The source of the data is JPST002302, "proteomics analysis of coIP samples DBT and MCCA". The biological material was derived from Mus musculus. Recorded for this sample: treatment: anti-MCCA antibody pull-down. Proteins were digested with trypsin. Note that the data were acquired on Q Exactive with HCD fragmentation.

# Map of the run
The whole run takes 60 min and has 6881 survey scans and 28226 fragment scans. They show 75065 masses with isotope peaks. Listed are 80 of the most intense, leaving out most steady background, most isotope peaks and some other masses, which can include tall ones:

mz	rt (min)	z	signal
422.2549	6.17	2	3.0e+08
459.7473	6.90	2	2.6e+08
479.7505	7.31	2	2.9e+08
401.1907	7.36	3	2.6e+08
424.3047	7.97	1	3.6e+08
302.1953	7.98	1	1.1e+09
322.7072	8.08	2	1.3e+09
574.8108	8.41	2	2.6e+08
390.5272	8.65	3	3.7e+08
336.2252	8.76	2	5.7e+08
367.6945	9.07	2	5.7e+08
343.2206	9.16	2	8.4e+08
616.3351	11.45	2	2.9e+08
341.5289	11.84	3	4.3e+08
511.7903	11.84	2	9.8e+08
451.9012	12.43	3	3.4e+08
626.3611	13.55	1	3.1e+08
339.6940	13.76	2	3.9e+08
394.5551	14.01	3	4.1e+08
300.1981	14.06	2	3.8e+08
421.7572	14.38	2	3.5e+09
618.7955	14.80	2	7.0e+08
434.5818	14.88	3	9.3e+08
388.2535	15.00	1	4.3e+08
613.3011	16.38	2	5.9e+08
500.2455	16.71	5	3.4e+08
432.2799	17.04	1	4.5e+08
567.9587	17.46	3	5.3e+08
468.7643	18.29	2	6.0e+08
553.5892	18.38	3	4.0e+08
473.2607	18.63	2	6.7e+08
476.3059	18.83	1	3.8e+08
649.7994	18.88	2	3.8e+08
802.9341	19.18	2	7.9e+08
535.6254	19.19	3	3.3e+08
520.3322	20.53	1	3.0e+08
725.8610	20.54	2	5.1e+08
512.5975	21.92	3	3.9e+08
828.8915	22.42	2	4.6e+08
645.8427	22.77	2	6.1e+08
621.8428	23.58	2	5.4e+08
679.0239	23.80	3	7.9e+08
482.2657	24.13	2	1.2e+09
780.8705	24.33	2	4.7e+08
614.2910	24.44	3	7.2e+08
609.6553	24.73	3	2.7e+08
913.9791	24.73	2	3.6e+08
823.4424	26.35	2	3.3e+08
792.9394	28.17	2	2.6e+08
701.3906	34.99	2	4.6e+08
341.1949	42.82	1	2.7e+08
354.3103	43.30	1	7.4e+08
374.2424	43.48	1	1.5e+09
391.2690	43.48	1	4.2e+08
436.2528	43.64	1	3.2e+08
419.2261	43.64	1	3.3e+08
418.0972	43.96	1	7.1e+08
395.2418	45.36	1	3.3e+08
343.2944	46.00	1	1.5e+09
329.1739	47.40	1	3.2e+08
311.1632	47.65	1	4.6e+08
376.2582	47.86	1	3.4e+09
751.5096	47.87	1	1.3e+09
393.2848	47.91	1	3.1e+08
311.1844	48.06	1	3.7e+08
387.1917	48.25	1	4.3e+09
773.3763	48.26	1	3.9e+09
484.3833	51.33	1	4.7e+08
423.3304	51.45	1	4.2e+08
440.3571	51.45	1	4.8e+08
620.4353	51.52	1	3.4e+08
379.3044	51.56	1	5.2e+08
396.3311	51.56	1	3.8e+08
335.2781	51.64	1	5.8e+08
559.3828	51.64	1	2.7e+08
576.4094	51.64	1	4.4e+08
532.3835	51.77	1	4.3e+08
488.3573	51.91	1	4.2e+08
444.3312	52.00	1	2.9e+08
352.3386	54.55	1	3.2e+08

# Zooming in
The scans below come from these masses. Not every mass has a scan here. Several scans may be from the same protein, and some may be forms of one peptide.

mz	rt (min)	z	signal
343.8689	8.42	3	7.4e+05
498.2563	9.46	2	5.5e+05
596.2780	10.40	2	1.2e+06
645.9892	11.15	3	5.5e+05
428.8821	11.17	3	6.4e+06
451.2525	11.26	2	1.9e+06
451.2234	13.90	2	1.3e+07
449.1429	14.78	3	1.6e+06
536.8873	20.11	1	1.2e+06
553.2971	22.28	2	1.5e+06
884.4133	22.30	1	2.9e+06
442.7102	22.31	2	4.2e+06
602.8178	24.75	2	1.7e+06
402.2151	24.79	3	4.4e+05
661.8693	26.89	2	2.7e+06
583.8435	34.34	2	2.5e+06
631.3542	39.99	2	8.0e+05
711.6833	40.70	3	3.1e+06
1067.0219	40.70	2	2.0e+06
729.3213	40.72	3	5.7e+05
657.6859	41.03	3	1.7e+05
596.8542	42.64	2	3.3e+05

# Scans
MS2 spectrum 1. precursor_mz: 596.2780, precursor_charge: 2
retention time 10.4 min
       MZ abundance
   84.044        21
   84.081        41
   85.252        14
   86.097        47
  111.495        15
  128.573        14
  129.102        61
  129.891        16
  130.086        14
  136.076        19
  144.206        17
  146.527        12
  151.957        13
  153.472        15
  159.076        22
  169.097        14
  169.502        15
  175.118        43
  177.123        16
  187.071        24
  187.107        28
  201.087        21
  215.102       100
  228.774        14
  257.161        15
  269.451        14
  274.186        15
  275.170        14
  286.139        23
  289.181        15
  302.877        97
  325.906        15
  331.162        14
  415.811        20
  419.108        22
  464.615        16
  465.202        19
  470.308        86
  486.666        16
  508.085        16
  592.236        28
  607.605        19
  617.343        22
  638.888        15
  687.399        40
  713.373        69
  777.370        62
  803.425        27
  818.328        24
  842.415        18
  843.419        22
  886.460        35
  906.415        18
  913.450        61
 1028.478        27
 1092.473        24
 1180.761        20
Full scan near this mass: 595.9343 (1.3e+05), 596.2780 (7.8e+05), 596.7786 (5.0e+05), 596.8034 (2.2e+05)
Proposed peptides:
#1 VDAEC(cam)M(ox)PVVR [0.99]
Marked peaks: 175.118: y1, 274.186: y2, 470.308: y4, 617.343: y5, 777.370: y6, 906.415: y7, 1092.473: y9, 215.102: b2, 286.139: b3, 257.161: y2-17, 713.373: y6-64, 842.415: y7-64, 913.450: y8-64, 1028.478: y9-64, 187.107: a2, 84.044: imm E-18

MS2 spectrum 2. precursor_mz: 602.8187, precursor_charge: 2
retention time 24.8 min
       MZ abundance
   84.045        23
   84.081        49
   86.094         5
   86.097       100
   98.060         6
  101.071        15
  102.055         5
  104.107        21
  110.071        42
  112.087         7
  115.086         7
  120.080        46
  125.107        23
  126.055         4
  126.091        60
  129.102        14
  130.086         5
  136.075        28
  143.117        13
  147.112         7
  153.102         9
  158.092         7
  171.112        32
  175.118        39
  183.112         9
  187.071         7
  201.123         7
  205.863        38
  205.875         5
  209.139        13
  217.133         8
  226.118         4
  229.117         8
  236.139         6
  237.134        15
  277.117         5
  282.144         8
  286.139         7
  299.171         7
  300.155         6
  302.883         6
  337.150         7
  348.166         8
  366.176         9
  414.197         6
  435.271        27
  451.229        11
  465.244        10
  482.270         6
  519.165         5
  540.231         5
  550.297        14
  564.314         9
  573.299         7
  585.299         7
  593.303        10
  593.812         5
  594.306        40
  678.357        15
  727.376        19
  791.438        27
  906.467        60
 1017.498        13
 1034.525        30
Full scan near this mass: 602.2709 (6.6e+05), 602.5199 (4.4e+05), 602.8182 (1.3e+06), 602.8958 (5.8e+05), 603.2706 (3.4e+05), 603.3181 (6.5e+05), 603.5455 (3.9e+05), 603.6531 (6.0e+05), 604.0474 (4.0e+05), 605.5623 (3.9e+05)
Proposed peptides:
#1 (ac)-KQDLQDLFR [0.90]
Marked peaks: 175.118: y1, 435.271: y3, 550.297: y4, 678.357: y5, 791.438: y6, 906.467: y7, 1034.525: y8, 171.112: b1, 299.171: b2, 414.197: b3, 158.092: y1-17, 1017.498: y8-17, 282.144: b2-17, 143.117: a1, 593.812: precursor-18^2, 594.306: precursor-17^2, 201.123: DL-28 internal, 229.117: DL internal, 84.045: imm Q-17, 84.081: imm K-17, 86.097: imm L/I, 101.071: imm Q, 112.087: imm R-17, 120.080: imm F

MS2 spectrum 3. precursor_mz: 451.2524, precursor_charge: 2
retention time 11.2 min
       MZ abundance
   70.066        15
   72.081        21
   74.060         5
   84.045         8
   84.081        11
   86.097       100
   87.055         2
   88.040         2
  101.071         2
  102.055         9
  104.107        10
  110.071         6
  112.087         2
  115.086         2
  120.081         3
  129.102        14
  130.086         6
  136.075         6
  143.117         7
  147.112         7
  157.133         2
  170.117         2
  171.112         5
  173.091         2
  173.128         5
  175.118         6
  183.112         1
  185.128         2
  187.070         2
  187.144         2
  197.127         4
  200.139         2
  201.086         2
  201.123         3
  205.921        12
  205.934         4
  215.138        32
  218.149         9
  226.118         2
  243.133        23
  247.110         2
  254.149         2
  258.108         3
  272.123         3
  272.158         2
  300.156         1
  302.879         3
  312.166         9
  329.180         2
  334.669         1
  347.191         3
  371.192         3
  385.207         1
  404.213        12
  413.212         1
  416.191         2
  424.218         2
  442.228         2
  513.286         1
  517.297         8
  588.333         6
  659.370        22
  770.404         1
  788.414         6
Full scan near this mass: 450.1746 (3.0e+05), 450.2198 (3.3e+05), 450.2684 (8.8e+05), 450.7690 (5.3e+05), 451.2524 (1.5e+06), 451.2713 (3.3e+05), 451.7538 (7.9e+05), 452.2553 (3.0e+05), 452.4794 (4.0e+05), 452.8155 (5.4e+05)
Proposed peptides:
#1 LEAALGEAK [0.99]
Marked peaks: 147.112: y1, 218.149: y2, 347.191: y3, 404.213: y4, 517.297: y5, 588.333: y6, 659.370: y7, 788.414: y8, 243.133: b2, 385.207: b4, 129.102: y1-18, 130.086: y1-17, 200.139: y2-18, 201.123: y2-17, 329.180: y3-18, 770.404: y8-18, 215.138: a2, 143.117: LG-28 internal, 157.133: AL-28 internal, 171.112: LG internal, 173.091: EA-28 internal, 185.128: AL internal, 187.070: GE internal, 201.086: EA internal, 258.108: GEA internal, 272.123: EAA internal, 300.156: LGE internal, 371.192: ALGE internal, 84.045: imm E-18, 84.081: imm K-17, 86.097: imm L/I, 102.055: imm E

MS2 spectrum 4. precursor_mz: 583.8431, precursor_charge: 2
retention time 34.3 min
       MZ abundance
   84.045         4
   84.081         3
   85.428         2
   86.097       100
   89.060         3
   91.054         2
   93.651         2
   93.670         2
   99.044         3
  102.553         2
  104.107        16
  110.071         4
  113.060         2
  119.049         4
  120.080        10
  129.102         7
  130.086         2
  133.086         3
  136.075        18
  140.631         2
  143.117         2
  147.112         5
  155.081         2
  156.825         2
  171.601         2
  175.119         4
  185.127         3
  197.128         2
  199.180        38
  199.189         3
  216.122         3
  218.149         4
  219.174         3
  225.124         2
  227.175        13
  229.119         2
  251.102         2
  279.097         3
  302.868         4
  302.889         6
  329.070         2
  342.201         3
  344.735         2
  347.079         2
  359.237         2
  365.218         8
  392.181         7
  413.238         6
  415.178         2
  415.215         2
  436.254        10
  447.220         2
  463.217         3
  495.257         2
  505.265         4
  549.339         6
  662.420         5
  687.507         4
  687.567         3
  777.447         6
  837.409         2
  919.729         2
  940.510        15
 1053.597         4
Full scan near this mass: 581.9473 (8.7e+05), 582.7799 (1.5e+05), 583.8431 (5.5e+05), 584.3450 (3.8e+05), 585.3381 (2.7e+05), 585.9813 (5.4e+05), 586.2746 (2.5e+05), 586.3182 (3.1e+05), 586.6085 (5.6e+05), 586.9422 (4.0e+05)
Proposed peptides:
#1 ILYDILAFAK [0.99]
Marked peaks: 147.112: y1, 218.149: y2, 365.218: y3, 436.254: y4, 549.339: y5, 662.420: y6, 777.447: y7, 940.510: y8, 1053.597: y9, 227.175: b2, 505.265: b4, 129.102: y1-18, 130.086: y1-17, 199.180: a2, 185.127: LA internal, 229.119: DI internal, 251.102: YD-28 internal, 279.097: YD internal, 342.201: DIL internal, 392.181: LYD internal, 413.238: DILA internal, 84.081: imm K-17, 86.097: imm L/I, 120.080: imm F, 136.075: imm Y

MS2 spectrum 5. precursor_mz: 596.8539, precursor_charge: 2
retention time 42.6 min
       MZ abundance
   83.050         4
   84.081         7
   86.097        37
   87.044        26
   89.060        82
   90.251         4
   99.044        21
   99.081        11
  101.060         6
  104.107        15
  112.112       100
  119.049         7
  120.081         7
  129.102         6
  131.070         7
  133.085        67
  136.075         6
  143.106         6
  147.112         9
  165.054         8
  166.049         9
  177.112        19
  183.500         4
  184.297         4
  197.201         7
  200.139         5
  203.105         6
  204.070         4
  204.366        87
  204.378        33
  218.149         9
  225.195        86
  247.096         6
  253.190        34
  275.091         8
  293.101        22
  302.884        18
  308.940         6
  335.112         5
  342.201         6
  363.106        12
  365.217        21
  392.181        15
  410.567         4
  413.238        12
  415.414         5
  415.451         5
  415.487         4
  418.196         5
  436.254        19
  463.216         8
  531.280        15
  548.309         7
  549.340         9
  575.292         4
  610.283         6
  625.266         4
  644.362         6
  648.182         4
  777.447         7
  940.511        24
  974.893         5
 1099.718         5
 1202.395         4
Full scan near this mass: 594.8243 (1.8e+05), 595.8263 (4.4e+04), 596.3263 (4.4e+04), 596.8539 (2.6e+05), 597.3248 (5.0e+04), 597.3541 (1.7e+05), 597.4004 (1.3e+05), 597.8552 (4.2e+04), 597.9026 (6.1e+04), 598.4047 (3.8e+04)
Against scan 4, this peptide measures about 26.02 Da heavier. Recurring here: that scan's y1, y2, y3, y4, y5, y7 and y8. Moved by the same mass: scan 4's b2 to 253.190, b4 to 531.280.
Proposed peptides:
#1 (+26)-ILYDILAFAK [0.85]
#2 another sequence or form [0.15]
Marked peaks: 147.112: y1, 218.149: y2, 365.217: y3, 436.254: y4, 549.340: y5, 777.447: y7, 940.511: y8, 253.190: b2, 531.280: b4, 644.362: b5, 129.102: y1-18, 200.139: y2-18, 112.112: a1, 225.195: a2, 342.201: DIL internal, 392.181: LYD internal, 413.238: DILA internal, 84.081: imm K-17, 86.097: imm L/I, 120.081: imm F, 136.075: imm Y

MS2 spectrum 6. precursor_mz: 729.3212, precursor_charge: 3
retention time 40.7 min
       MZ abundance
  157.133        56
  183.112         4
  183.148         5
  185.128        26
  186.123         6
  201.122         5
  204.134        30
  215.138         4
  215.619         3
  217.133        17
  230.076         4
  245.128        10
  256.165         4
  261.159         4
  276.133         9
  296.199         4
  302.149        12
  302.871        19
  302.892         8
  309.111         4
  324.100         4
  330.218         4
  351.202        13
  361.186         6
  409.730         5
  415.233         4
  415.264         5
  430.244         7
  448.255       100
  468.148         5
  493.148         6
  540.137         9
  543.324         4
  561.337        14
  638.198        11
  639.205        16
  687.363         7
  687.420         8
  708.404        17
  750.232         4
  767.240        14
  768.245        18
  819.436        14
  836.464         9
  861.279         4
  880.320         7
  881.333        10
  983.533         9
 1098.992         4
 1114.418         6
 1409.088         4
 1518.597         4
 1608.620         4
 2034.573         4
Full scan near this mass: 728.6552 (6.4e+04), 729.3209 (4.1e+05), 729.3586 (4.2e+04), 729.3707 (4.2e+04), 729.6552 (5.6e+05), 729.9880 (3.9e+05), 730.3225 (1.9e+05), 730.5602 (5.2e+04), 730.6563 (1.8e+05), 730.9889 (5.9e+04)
Proposed peptides:
#1 ALADDVELYC(cam)FQFLPFGK, carrying an iron(III) ion in place of three protons (+52.911 Da) at an undetermined site [0.90]
Marked peaks: 204.134: y2, 351.202: y3, 448.255: y4, 561.337: y5, 708.404: y6, 836.464: y7, 983.533: y8, 185.128: b2, 256.165: b3, 638.198: b6, 767.240: b7, 880.320: b8, 186.123: y2-18, 430.244: y4-18, 819.436: y7-17, 157.133: a2, 217.133: PF-28 internal, 245.128: PF internal, 261.159: FL internal, 276.133: FQ internal, 302.149: PFG internal, 324.100: YC(cam) internal, 415.233: LPFG internal

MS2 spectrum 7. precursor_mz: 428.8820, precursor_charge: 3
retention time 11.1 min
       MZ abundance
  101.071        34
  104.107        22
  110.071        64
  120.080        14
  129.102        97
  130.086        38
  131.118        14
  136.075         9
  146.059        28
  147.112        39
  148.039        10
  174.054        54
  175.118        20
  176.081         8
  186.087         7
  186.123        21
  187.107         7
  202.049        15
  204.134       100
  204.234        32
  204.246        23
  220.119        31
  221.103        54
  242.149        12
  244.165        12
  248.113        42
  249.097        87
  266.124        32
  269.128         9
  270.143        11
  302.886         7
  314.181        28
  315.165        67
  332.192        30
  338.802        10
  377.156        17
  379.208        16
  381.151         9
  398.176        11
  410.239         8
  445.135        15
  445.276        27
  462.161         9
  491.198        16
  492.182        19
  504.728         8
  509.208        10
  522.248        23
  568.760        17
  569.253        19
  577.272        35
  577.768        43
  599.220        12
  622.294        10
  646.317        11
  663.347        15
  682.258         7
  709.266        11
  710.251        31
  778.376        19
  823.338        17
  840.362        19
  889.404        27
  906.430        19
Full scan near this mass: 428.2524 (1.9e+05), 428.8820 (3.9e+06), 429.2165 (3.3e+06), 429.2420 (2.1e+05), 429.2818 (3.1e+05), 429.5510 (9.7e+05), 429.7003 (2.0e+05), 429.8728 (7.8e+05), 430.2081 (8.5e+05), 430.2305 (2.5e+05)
Proposed peptides: no confident match

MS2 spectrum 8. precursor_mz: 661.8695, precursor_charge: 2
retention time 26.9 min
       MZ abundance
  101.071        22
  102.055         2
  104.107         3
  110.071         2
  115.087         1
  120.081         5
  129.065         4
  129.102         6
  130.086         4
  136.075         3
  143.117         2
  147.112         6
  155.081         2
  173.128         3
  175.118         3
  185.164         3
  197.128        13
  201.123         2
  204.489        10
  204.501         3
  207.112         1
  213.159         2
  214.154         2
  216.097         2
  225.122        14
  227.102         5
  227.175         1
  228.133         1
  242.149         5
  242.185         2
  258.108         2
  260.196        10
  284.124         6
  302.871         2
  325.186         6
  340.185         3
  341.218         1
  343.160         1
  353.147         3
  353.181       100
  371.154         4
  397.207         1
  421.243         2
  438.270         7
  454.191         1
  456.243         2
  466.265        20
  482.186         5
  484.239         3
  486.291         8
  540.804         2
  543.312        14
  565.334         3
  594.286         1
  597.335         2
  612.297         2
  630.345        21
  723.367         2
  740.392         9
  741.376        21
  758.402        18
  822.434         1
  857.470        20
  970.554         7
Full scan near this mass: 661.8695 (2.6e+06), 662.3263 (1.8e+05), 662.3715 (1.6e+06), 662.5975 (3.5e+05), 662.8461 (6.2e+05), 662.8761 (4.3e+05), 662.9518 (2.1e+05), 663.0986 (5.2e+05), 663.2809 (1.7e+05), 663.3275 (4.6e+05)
Proposed peptides:
#1 (pyro)-QIQLVQSGPELK [0.99]
Marked peaks: 147.112: y1, 260.196: y2, 486.291: y4, 543.312: y5, 630.345: y6, 758.402: y7, 857.470: y8, 970.554: y9, 225.122: b2, 353.181: b3, 466.265: b4, 565.334: b5, 129.102: y1-18, 130.086: y1-17, 242.185: y2-18, 740.392: y7-18, 741.376: y7-17, 540.804: y10-18^2, 207.112: b2-18, 197.128: a2, 325.186: a3, 438.270: a4, 155.081: GP internal, 185.164: LV-28 internal, 213.159: LV internal, 214.154: IQ-28 internal, 216.097: QS internal, 227.102: PE internal, 228.133: VQ internal, 242.149: IQ internal, 284.124: GPE internal, 340.185: PEL internal, 341.218: QLV internal, 371.154: SGPE internal, 397.207: GPEL internal, 101.071: imm Q, 102.055: imm E

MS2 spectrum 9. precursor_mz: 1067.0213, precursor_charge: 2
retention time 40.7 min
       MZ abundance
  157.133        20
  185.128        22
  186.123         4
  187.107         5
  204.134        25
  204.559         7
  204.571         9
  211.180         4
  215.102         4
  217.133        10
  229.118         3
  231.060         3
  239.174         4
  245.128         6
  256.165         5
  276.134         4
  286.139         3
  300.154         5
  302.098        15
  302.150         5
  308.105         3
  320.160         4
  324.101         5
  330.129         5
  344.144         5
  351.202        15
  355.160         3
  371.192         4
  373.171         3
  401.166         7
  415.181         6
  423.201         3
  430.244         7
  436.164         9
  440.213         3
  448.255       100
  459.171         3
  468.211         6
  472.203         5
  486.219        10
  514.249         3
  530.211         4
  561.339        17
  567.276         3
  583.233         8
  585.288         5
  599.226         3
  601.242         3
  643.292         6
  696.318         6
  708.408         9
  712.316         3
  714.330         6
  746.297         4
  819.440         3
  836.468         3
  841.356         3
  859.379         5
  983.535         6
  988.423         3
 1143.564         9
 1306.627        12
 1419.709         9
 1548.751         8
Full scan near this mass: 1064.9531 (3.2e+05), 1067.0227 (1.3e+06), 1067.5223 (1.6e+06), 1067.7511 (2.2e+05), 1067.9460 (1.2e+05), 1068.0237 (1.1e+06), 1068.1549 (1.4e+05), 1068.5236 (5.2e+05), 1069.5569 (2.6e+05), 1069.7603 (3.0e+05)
Against scan 6, this peptide measures about 52.91 Da lighter. The peaks in common include scan 6's b3, y2, y3, y4, y5, y6, y7 and y8. Shifted by that mass: scan 6's b6 to 585.288, b7 to 714.330.
Proposed peptides:
#1 ALADDVELYC(cam)FQFLPFGK [0.99]
Marked peaks: 204.134: y2, 351.202: y3, 448.255: y4, 561.339: y5, 708.408: y6, 836.468: y7, 983.535: y8, 1143.564: y9, 1306.627: y10, 1419.709: y11, 1548.751: y12, 185.128: b2, 256.165: b3, 371.192: b4, 486.219: b5, 585.288: b6, 714.330: b7, 186.123: y2-18, 187.107: y2-17, 430.244: y4-18, 819.440: y7-17, 468.211: b5-18, 567.276: b6-18, 696.318: b7-18, 157.133: a2, 215.102: DV internal, 217.133: PF-28 internal, 229.118: VE internal, 231.060: DD internal, 245.128: PF internal, 276.134: FQ internal, 300.154: LAD internal, 302.098: ADD internal, 302.150: PFG internal, 308.105: C(cam)F internal, 324.101: YC(cam) internal, 330.129: DDV internal, 344.144: DVE internal, 401.166: ADDV internal, 415.181: LADD internal, 423.201: FQF internal, 436.164: C(cam)FQ internal, 459.171: DDVE internal, 583.233: C(cam)FQF internal, 599.226: YC(cam)FQ internal

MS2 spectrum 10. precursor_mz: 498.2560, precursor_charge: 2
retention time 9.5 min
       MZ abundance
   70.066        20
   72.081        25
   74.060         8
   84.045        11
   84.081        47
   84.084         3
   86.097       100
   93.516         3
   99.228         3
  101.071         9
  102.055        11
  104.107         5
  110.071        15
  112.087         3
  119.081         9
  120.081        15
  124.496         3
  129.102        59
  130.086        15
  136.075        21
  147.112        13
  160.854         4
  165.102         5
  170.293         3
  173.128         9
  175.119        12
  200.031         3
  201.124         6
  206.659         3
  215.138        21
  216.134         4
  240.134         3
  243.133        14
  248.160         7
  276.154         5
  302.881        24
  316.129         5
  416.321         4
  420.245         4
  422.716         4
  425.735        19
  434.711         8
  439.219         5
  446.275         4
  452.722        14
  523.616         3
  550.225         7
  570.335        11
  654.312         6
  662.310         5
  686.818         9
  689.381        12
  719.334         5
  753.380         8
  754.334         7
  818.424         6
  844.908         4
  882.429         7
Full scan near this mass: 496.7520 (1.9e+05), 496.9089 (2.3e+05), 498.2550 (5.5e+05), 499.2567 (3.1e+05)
Proposed peptides:
#1 IEVSM(ox)SSVK [0.80]
#2 another sequence or form [0.20]
Marked peaks: 147.112: y1, 420.245: y4, 654.312: y6, 753.380: y7, 882.429: y8, 243.133: b2, 129.102: y1-18, 130.086: y1-17, 689.381: y7-64, 818.424: y8-64, 215.138: a2, 72.081: imm V, 84.045: imm E-18, 84.081: imm K-17, 86.097: imm L/I, 102.055: imm E

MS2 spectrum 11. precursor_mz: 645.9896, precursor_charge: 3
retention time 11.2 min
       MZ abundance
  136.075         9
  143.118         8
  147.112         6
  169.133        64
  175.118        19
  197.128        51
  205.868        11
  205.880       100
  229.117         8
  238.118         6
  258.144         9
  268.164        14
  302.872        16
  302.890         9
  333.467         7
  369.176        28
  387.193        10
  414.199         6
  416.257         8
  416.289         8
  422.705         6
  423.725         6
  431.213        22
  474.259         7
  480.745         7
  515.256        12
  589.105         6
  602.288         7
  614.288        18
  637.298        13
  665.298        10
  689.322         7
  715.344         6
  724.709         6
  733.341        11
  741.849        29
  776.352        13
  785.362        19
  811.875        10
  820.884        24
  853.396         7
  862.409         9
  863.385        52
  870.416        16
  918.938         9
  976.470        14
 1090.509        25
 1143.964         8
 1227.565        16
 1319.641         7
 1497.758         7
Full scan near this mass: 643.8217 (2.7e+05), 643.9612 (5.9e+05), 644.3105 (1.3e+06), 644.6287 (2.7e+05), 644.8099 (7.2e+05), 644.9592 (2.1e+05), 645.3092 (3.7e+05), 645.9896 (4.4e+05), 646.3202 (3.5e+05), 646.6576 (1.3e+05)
Proposed peptides:
#1 VPVASPSAHNISSSSGAPDR [0.99]
Marked peaks: 175.118: y1, 387.193: y3, 515.256: y5, 602.288: y6, 689.322: y7, 776.352: y8, 863.385: y9, 976.470: y10, 1090.509: y11, 1227.565: y12, 614.288: y12^2, 741.849: y15^2, 785.362: y16^2, 820.884: y17^2, 870.416: y18^2, 918.938: y19^2, 197.128: b2, 423.725: b9^2, 480.745: b10^2, 733.341: y15-17^2, 811.875: y17-18^2, 169.133: a2, 258.144: VAS internal, 268.164: PVA internal

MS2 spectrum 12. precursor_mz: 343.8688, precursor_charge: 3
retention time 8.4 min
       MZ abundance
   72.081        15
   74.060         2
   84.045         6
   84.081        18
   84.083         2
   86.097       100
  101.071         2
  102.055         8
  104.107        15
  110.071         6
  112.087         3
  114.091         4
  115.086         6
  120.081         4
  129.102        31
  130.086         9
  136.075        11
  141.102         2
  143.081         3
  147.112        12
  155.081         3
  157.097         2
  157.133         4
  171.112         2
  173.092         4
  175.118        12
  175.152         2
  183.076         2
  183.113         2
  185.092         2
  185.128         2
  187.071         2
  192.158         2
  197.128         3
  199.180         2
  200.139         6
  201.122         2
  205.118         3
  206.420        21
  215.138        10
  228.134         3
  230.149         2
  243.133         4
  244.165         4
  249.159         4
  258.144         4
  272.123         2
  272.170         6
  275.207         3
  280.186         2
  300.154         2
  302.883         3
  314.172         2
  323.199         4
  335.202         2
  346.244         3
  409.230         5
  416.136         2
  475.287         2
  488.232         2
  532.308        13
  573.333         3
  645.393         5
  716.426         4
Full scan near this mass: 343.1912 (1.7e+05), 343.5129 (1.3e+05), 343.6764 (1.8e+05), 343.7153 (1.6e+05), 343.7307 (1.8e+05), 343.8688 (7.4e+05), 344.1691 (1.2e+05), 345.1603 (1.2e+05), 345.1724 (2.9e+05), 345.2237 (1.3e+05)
Compared with scan 3, this peptide measures about 128.09 Da heavier. The peaks in common include scan 3's b2 and y1. Moved by the same mass: that scan's y2 to 346.244 (y3 here), y3 to 475.287 (y4 here), y4 to 532.308 (y5 here), y5 to 645.393 (y6 here), y6 to 716.426 (y7 here).
Proposed peptides:
#1 LEAALGEAKK [0.99]
Marked peaks: 147.112: y1, 74.060: y1^2, 275.207: y2, 346.244: y3, 475.287: y4, 532.308: y5, 645.393: y6, 323.199: y6^2, 716.426: y7, 243.133: b2, 314.172: b3, 129.102: y1-18, 130.086: y1-17, 258.144: y5-17^2, 215.138: a2, 115.086: AA-28 internal, 143.081: AA internal, 157.133: AL-28 internal, 171.112: LG internal, 185.128: AL internal, 187.071: GE internal, 200.139: AK internal, 272.123: EAA internal, 300.154: LGE internal, 84.045: imm E-18, 84.081: imm K-17, 86.097: imm L/I, 102.055: imm E

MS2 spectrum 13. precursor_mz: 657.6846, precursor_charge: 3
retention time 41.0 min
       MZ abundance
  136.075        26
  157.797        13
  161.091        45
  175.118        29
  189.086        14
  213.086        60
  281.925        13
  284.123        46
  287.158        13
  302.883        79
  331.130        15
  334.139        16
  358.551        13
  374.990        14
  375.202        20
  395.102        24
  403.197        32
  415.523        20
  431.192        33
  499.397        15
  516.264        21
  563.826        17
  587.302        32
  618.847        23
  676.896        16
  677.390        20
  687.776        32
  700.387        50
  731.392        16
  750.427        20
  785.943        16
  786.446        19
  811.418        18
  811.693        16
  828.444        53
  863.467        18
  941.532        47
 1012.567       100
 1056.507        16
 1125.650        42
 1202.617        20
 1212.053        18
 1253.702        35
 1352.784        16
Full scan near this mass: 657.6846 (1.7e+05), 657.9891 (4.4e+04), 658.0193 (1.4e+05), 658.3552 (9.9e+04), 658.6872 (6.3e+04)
Proposed peptides:
#1 TSPDAFVQIALQLAH(cam)FR [0.75]
#2 another sequence or form [0.25]
Marked peaks: 175.118: y1, 516.264: y3, 587.302: y4, 700.387: y5, 828.444: y6, 941.532: y7, 1012.567: y8, 1125.650: y9, 1253.702: y10, 1352.784: y11, 676.896: y11^2, 750.427: y12^2, 785.943: y13^2, 189.086: b2, 811.418: y6-17, 618.847: y10-17^2, 161.091: a2, 213.086: PD internal, 284.123: PDA internal, 334.139: DAF internal, 375.202: FVQ internal, 431.192: PDAF internal, 786.446: y13^2 isotope

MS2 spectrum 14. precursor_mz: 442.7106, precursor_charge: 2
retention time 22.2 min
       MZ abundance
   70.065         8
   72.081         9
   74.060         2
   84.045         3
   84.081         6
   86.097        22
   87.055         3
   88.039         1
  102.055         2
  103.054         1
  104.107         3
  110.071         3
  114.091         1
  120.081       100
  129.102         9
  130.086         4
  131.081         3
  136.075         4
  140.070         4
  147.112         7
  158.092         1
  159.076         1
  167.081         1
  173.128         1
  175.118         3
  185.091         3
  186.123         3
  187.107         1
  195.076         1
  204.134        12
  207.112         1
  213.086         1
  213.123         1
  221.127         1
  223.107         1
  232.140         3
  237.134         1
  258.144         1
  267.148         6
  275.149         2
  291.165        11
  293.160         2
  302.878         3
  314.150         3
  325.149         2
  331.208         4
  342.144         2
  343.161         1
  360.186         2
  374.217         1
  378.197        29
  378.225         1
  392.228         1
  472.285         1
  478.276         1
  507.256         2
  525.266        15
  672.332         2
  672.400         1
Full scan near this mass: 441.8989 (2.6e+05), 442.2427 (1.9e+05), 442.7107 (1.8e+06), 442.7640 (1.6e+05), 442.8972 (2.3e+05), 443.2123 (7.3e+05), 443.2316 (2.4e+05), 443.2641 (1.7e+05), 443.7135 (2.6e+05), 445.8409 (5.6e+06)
Proposed peptides:
#1 (pyro)-QTFFSSGK [0.99]
Marked peaks: 147.112: y1, 204.134: y2, 291.165: y3, 378.197: y4, 525.266: y5, 672.332: y6, 213.086: b2, 129.102: y1-18, 130.086: y1-17, 186.123: y2-18, 187.107: y2-17, 360.186: y4-18, 507.256: y5-18, 195.076: b2-18, 342.144: b3-18, 84.045: a1, 185.091: a2, 74.060: imm T, 84.081: imm K-17, 120.081: imm F

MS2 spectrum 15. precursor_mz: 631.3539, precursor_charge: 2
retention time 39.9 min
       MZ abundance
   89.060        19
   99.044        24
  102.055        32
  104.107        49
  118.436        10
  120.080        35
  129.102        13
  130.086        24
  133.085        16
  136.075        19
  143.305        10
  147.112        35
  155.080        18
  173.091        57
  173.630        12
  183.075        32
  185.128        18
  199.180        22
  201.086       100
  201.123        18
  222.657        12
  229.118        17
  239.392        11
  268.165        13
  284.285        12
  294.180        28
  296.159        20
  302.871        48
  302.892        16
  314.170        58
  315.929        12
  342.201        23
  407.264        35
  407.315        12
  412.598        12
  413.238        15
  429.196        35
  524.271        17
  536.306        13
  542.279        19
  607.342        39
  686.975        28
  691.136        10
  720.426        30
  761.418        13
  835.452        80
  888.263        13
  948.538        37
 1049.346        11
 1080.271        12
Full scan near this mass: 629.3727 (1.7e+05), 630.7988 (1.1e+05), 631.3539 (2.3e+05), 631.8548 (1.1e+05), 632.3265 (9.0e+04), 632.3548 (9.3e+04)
Proposed peptides:
#1 Q(deam)ALLDIAELFK [0.99]
Marked peaks: 147.112: y1, 294.180: y2, 407.264: y3, 536.306: y4, 607.342: y5, 720.426: y6, 835.452: y7, 948.538: y8, 201.086: b2, 314.170: b3, 542.279: b5, 129.102: y1-18, 130.086: y1-17, 183.075: b2-18, 296.159: b3-18, 524.271: b5-18, 102.055: a1, 173.091: a2, 185.128: AL internal, 201.123: LD-28 internal, 229.118: LD internal, 342.201: LLD internal, 413.238: ALLD internal, 429.196: DIAE internal, 120.080: imm F

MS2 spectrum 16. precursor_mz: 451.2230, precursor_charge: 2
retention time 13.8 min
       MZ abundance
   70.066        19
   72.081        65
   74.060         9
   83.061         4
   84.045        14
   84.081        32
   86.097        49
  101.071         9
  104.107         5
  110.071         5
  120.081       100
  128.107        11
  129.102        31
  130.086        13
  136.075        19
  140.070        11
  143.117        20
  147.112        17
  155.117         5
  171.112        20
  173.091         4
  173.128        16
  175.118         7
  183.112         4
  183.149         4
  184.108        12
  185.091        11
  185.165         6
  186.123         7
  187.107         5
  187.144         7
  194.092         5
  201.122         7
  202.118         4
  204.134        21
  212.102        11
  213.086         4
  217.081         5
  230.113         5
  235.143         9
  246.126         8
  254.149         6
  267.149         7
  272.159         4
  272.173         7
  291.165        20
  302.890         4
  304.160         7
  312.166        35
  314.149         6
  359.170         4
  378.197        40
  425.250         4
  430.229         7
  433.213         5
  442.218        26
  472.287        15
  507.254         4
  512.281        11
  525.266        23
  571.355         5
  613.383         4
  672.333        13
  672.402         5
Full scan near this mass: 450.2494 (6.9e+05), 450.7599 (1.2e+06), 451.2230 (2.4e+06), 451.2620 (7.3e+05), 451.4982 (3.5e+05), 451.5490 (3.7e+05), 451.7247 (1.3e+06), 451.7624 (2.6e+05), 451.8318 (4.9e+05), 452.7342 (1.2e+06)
Compared with scan 14, the neutral mass is about 17.02 Da heavier. Shared peaks include scan 14's y1, y2, y3, y4, y5 and y6. Moved by the same mass: that scan's b2 to 230.113.
Proposed peptides:
#1 QTFFSSGK [0.99]
Marked peaks: 147.112: y1, 204.134: y2, 291.165: y3, 378.197: y4, 525.266: y5, 672.333: y6, 230.113: b2, 129.102: y1-18, 130.086: y1-17, 186.123: y2-18, 187.107: y2-17, 507.254: y5-18, 212.102: b2-18, 213.086: b2-17, 359.170: b3-18, 101.071: a1, 202.118: a2, 442.218: precursor-18^2, 74.060: imm T, 84.045: imm Q-17, 84.081: imm K-17, 120.081: imm F

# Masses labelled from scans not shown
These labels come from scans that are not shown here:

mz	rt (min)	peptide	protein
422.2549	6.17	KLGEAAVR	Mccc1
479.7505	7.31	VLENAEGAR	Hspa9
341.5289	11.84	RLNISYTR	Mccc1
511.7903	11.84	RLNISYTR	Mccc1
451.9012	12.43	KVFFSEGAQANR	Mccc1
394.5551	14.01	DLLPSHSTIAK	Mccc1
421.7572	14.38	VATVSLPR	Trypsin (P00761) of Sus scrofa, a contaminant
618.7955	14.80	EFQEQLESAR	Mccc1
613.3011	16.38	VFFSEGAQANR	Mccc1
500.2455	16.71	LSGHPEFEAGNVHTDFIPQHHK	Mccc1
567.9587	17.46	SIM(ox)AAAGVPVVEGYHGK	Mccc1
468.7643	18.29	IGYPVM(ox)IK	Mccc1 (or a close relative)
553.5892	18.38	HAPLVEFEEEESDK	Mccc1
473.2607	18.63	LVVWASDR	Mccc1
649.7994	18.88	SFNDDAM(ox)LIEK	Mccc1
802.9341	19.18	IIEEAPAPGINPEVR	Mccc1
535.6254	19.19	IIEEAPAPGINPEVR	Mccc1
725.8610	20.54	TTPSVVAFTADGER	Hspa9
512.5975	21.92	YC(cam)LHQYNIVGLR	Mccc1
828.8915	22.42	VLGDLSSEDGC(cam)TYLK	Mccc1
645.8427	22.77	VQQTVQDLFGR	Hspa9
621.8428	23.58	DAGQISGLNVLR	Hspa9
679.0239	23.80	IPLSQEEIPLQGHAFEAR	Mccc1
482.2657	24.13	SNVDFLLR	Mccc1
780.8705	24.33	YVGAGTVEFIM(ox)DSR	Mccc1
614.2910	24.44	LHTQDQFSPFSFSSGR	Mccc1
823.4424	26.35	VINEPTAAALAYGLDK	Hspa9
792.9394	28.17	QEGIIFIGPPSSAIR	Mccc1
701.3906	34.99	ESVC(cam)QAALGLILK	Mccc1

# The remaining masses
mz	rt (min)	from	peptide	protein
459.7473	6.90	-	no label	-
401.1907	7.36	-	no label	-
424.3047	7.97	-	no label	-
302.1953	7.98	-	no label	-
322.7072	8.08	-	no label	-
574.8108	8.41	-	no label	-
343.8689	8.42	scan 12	LEAALGEAKK	Lmna
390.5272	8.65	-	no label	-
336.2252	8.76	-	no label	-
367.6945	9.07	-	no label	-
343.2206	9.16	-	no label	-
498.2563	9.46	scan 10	IEVSM(ox)SSVK (uncertain)	Lgals3bp, if the peptide is right
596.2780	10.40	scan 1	VDAEC(cam)M(ox)PVVR	Lgals3bp
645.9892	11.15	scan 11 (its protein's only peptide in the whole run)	VPVASPSAHNISSSSGAPDR	Mark2 (rests on one peptide)
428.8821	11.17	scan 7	no label	-
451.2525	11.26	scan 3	LEAALGEAK	Lmna
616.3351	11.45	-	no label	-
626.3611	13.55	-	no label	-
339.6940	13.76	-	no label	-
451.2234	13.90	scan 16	QTFFSSGK	Cpt1b
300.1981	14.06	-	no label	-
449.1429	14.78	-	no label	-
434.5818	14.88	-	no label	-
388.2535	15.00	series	probably a PEG-type polymer or detergent, in a series 44.026 Da apart in neutral mass	-
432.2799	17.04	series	probably a PEG-type polymer or detergent, in a series 44.026 Da apart in neutral mass	-
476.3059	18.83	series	probably a PEG-type polymer or detergent, in a series 44.026 Da apart in neutral mass	-
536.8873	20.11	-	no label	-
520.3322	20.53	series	probably a PEG-type polymer or detergent, in a series 44.026 Da apart in neutral mass	-
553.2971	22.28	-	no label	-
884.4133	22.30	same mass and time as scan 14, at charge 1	(pyro)-QTFFSSGK	Cpt1b
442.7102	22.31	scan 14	(pyro)-QTFFSSGK	Cpt1b
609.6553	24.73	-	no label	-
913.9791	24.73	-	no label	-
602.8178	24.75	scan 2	(ac)-KQDLQDLFR	Cpt1b
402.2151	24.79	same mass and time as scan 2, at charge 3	(ac)-KQDLQDLFR	Cpt1b
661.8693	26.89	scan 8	(pyro)-QIQLVQSGPELK	Igh
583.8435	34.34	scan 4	ILYDILAFAK	Dnajc10
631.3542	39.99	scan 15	Q(deam)ALLDIAELFK	Cpt1b
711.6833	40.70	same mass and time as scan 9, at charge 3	ALADDVELYC(cam)FQFLPFGK	Cpt1b
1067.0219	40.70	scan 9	ALADDVELYC(cam)FQFLPFGK	Cpt1b
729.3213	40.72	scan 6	ALADDVELYC(cam)FQFLPFGK with an iron(III) ion in place of three protons (+52.911 Da) (unlocalised)	Cpt1b
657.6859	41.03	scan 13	TSPDAFVQIALQLAH(cam)FR (uncertain)	Cpt1b, if the peptide is right
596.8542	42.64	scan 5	(+26)-ILYDILAFAK	Dnajc10
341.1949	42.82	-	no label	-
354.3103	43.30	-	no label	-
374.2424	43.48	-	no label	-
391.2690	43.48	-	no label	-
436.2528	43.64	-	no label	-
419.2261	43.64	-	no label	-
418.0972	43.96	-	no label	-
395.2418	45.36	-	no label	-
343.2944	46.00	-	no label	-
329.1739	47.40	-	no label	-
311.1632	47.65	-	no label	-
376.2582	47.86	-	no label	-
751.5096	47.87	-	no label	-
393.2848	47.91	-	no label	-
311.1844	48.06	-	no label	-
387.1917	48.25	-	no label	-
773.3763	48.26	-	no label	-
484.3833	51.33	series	probably a PEG-type polymer or detergent, in a series 44.026 Da apart in neutral mass	-
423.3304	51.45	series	probably a PEG-type polymer or detergent, in a series 44.026 Da apart in neutral mass	-
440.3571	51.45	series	probably a PEG-type polymer or detergent, in a series 44.026 Da apart in neutral mass	-
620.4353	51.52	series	probably a PEG-type polymer or detergent, in a series 44.026 Da apart in neutral mass	-
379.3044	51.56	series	probably a PEG-type polymer or detergent, in a series 44.026 Da apart in neutral mass	-
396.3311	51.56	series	probably a PEG-type polymer or detergent, in a series 44.026 Da apart in neutral mass	-
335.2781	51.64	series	probably a PEG-type polymer or detergent, in a series 44.026 Da apart in neutral mass	-
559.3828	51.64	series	probably a PEG-type polymer or detergent, in a series 44.026 Da apart in neutral mass	-
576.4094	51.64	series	probably a PEG-type polymer or detergent, in a series 44.026 Da apart in neutral mass	-
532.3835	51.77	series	probably a PEG-type polymer or detergent, in a series 44.026 Da apart in neutral mass	-
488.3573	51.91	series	probably a PEG-type polymer or detergent, in a series 44.026 Da apart in neutral mass	-
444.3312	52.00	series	probably a PEG-type polymer or detergent, in a series 44.026 Da apart in neutral mass	-
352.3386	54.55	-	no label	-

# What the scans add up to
- Scans 2, 6, 9, 14, 15 and 16: 4 peptides of Carnitine O-palmitoyltransferase 1, muscle isoform (Cpt1b, Q924X2). These scans cover residues 397-404, 539-556, 626-634 and 756-766 of its 772 residues. Scan 13 may belong here too.
- Scans 3 and 12: 2 peptides of Prelamin-A/C (Lmna, P48678). These scans cover residues 172-181 of its 665 residues.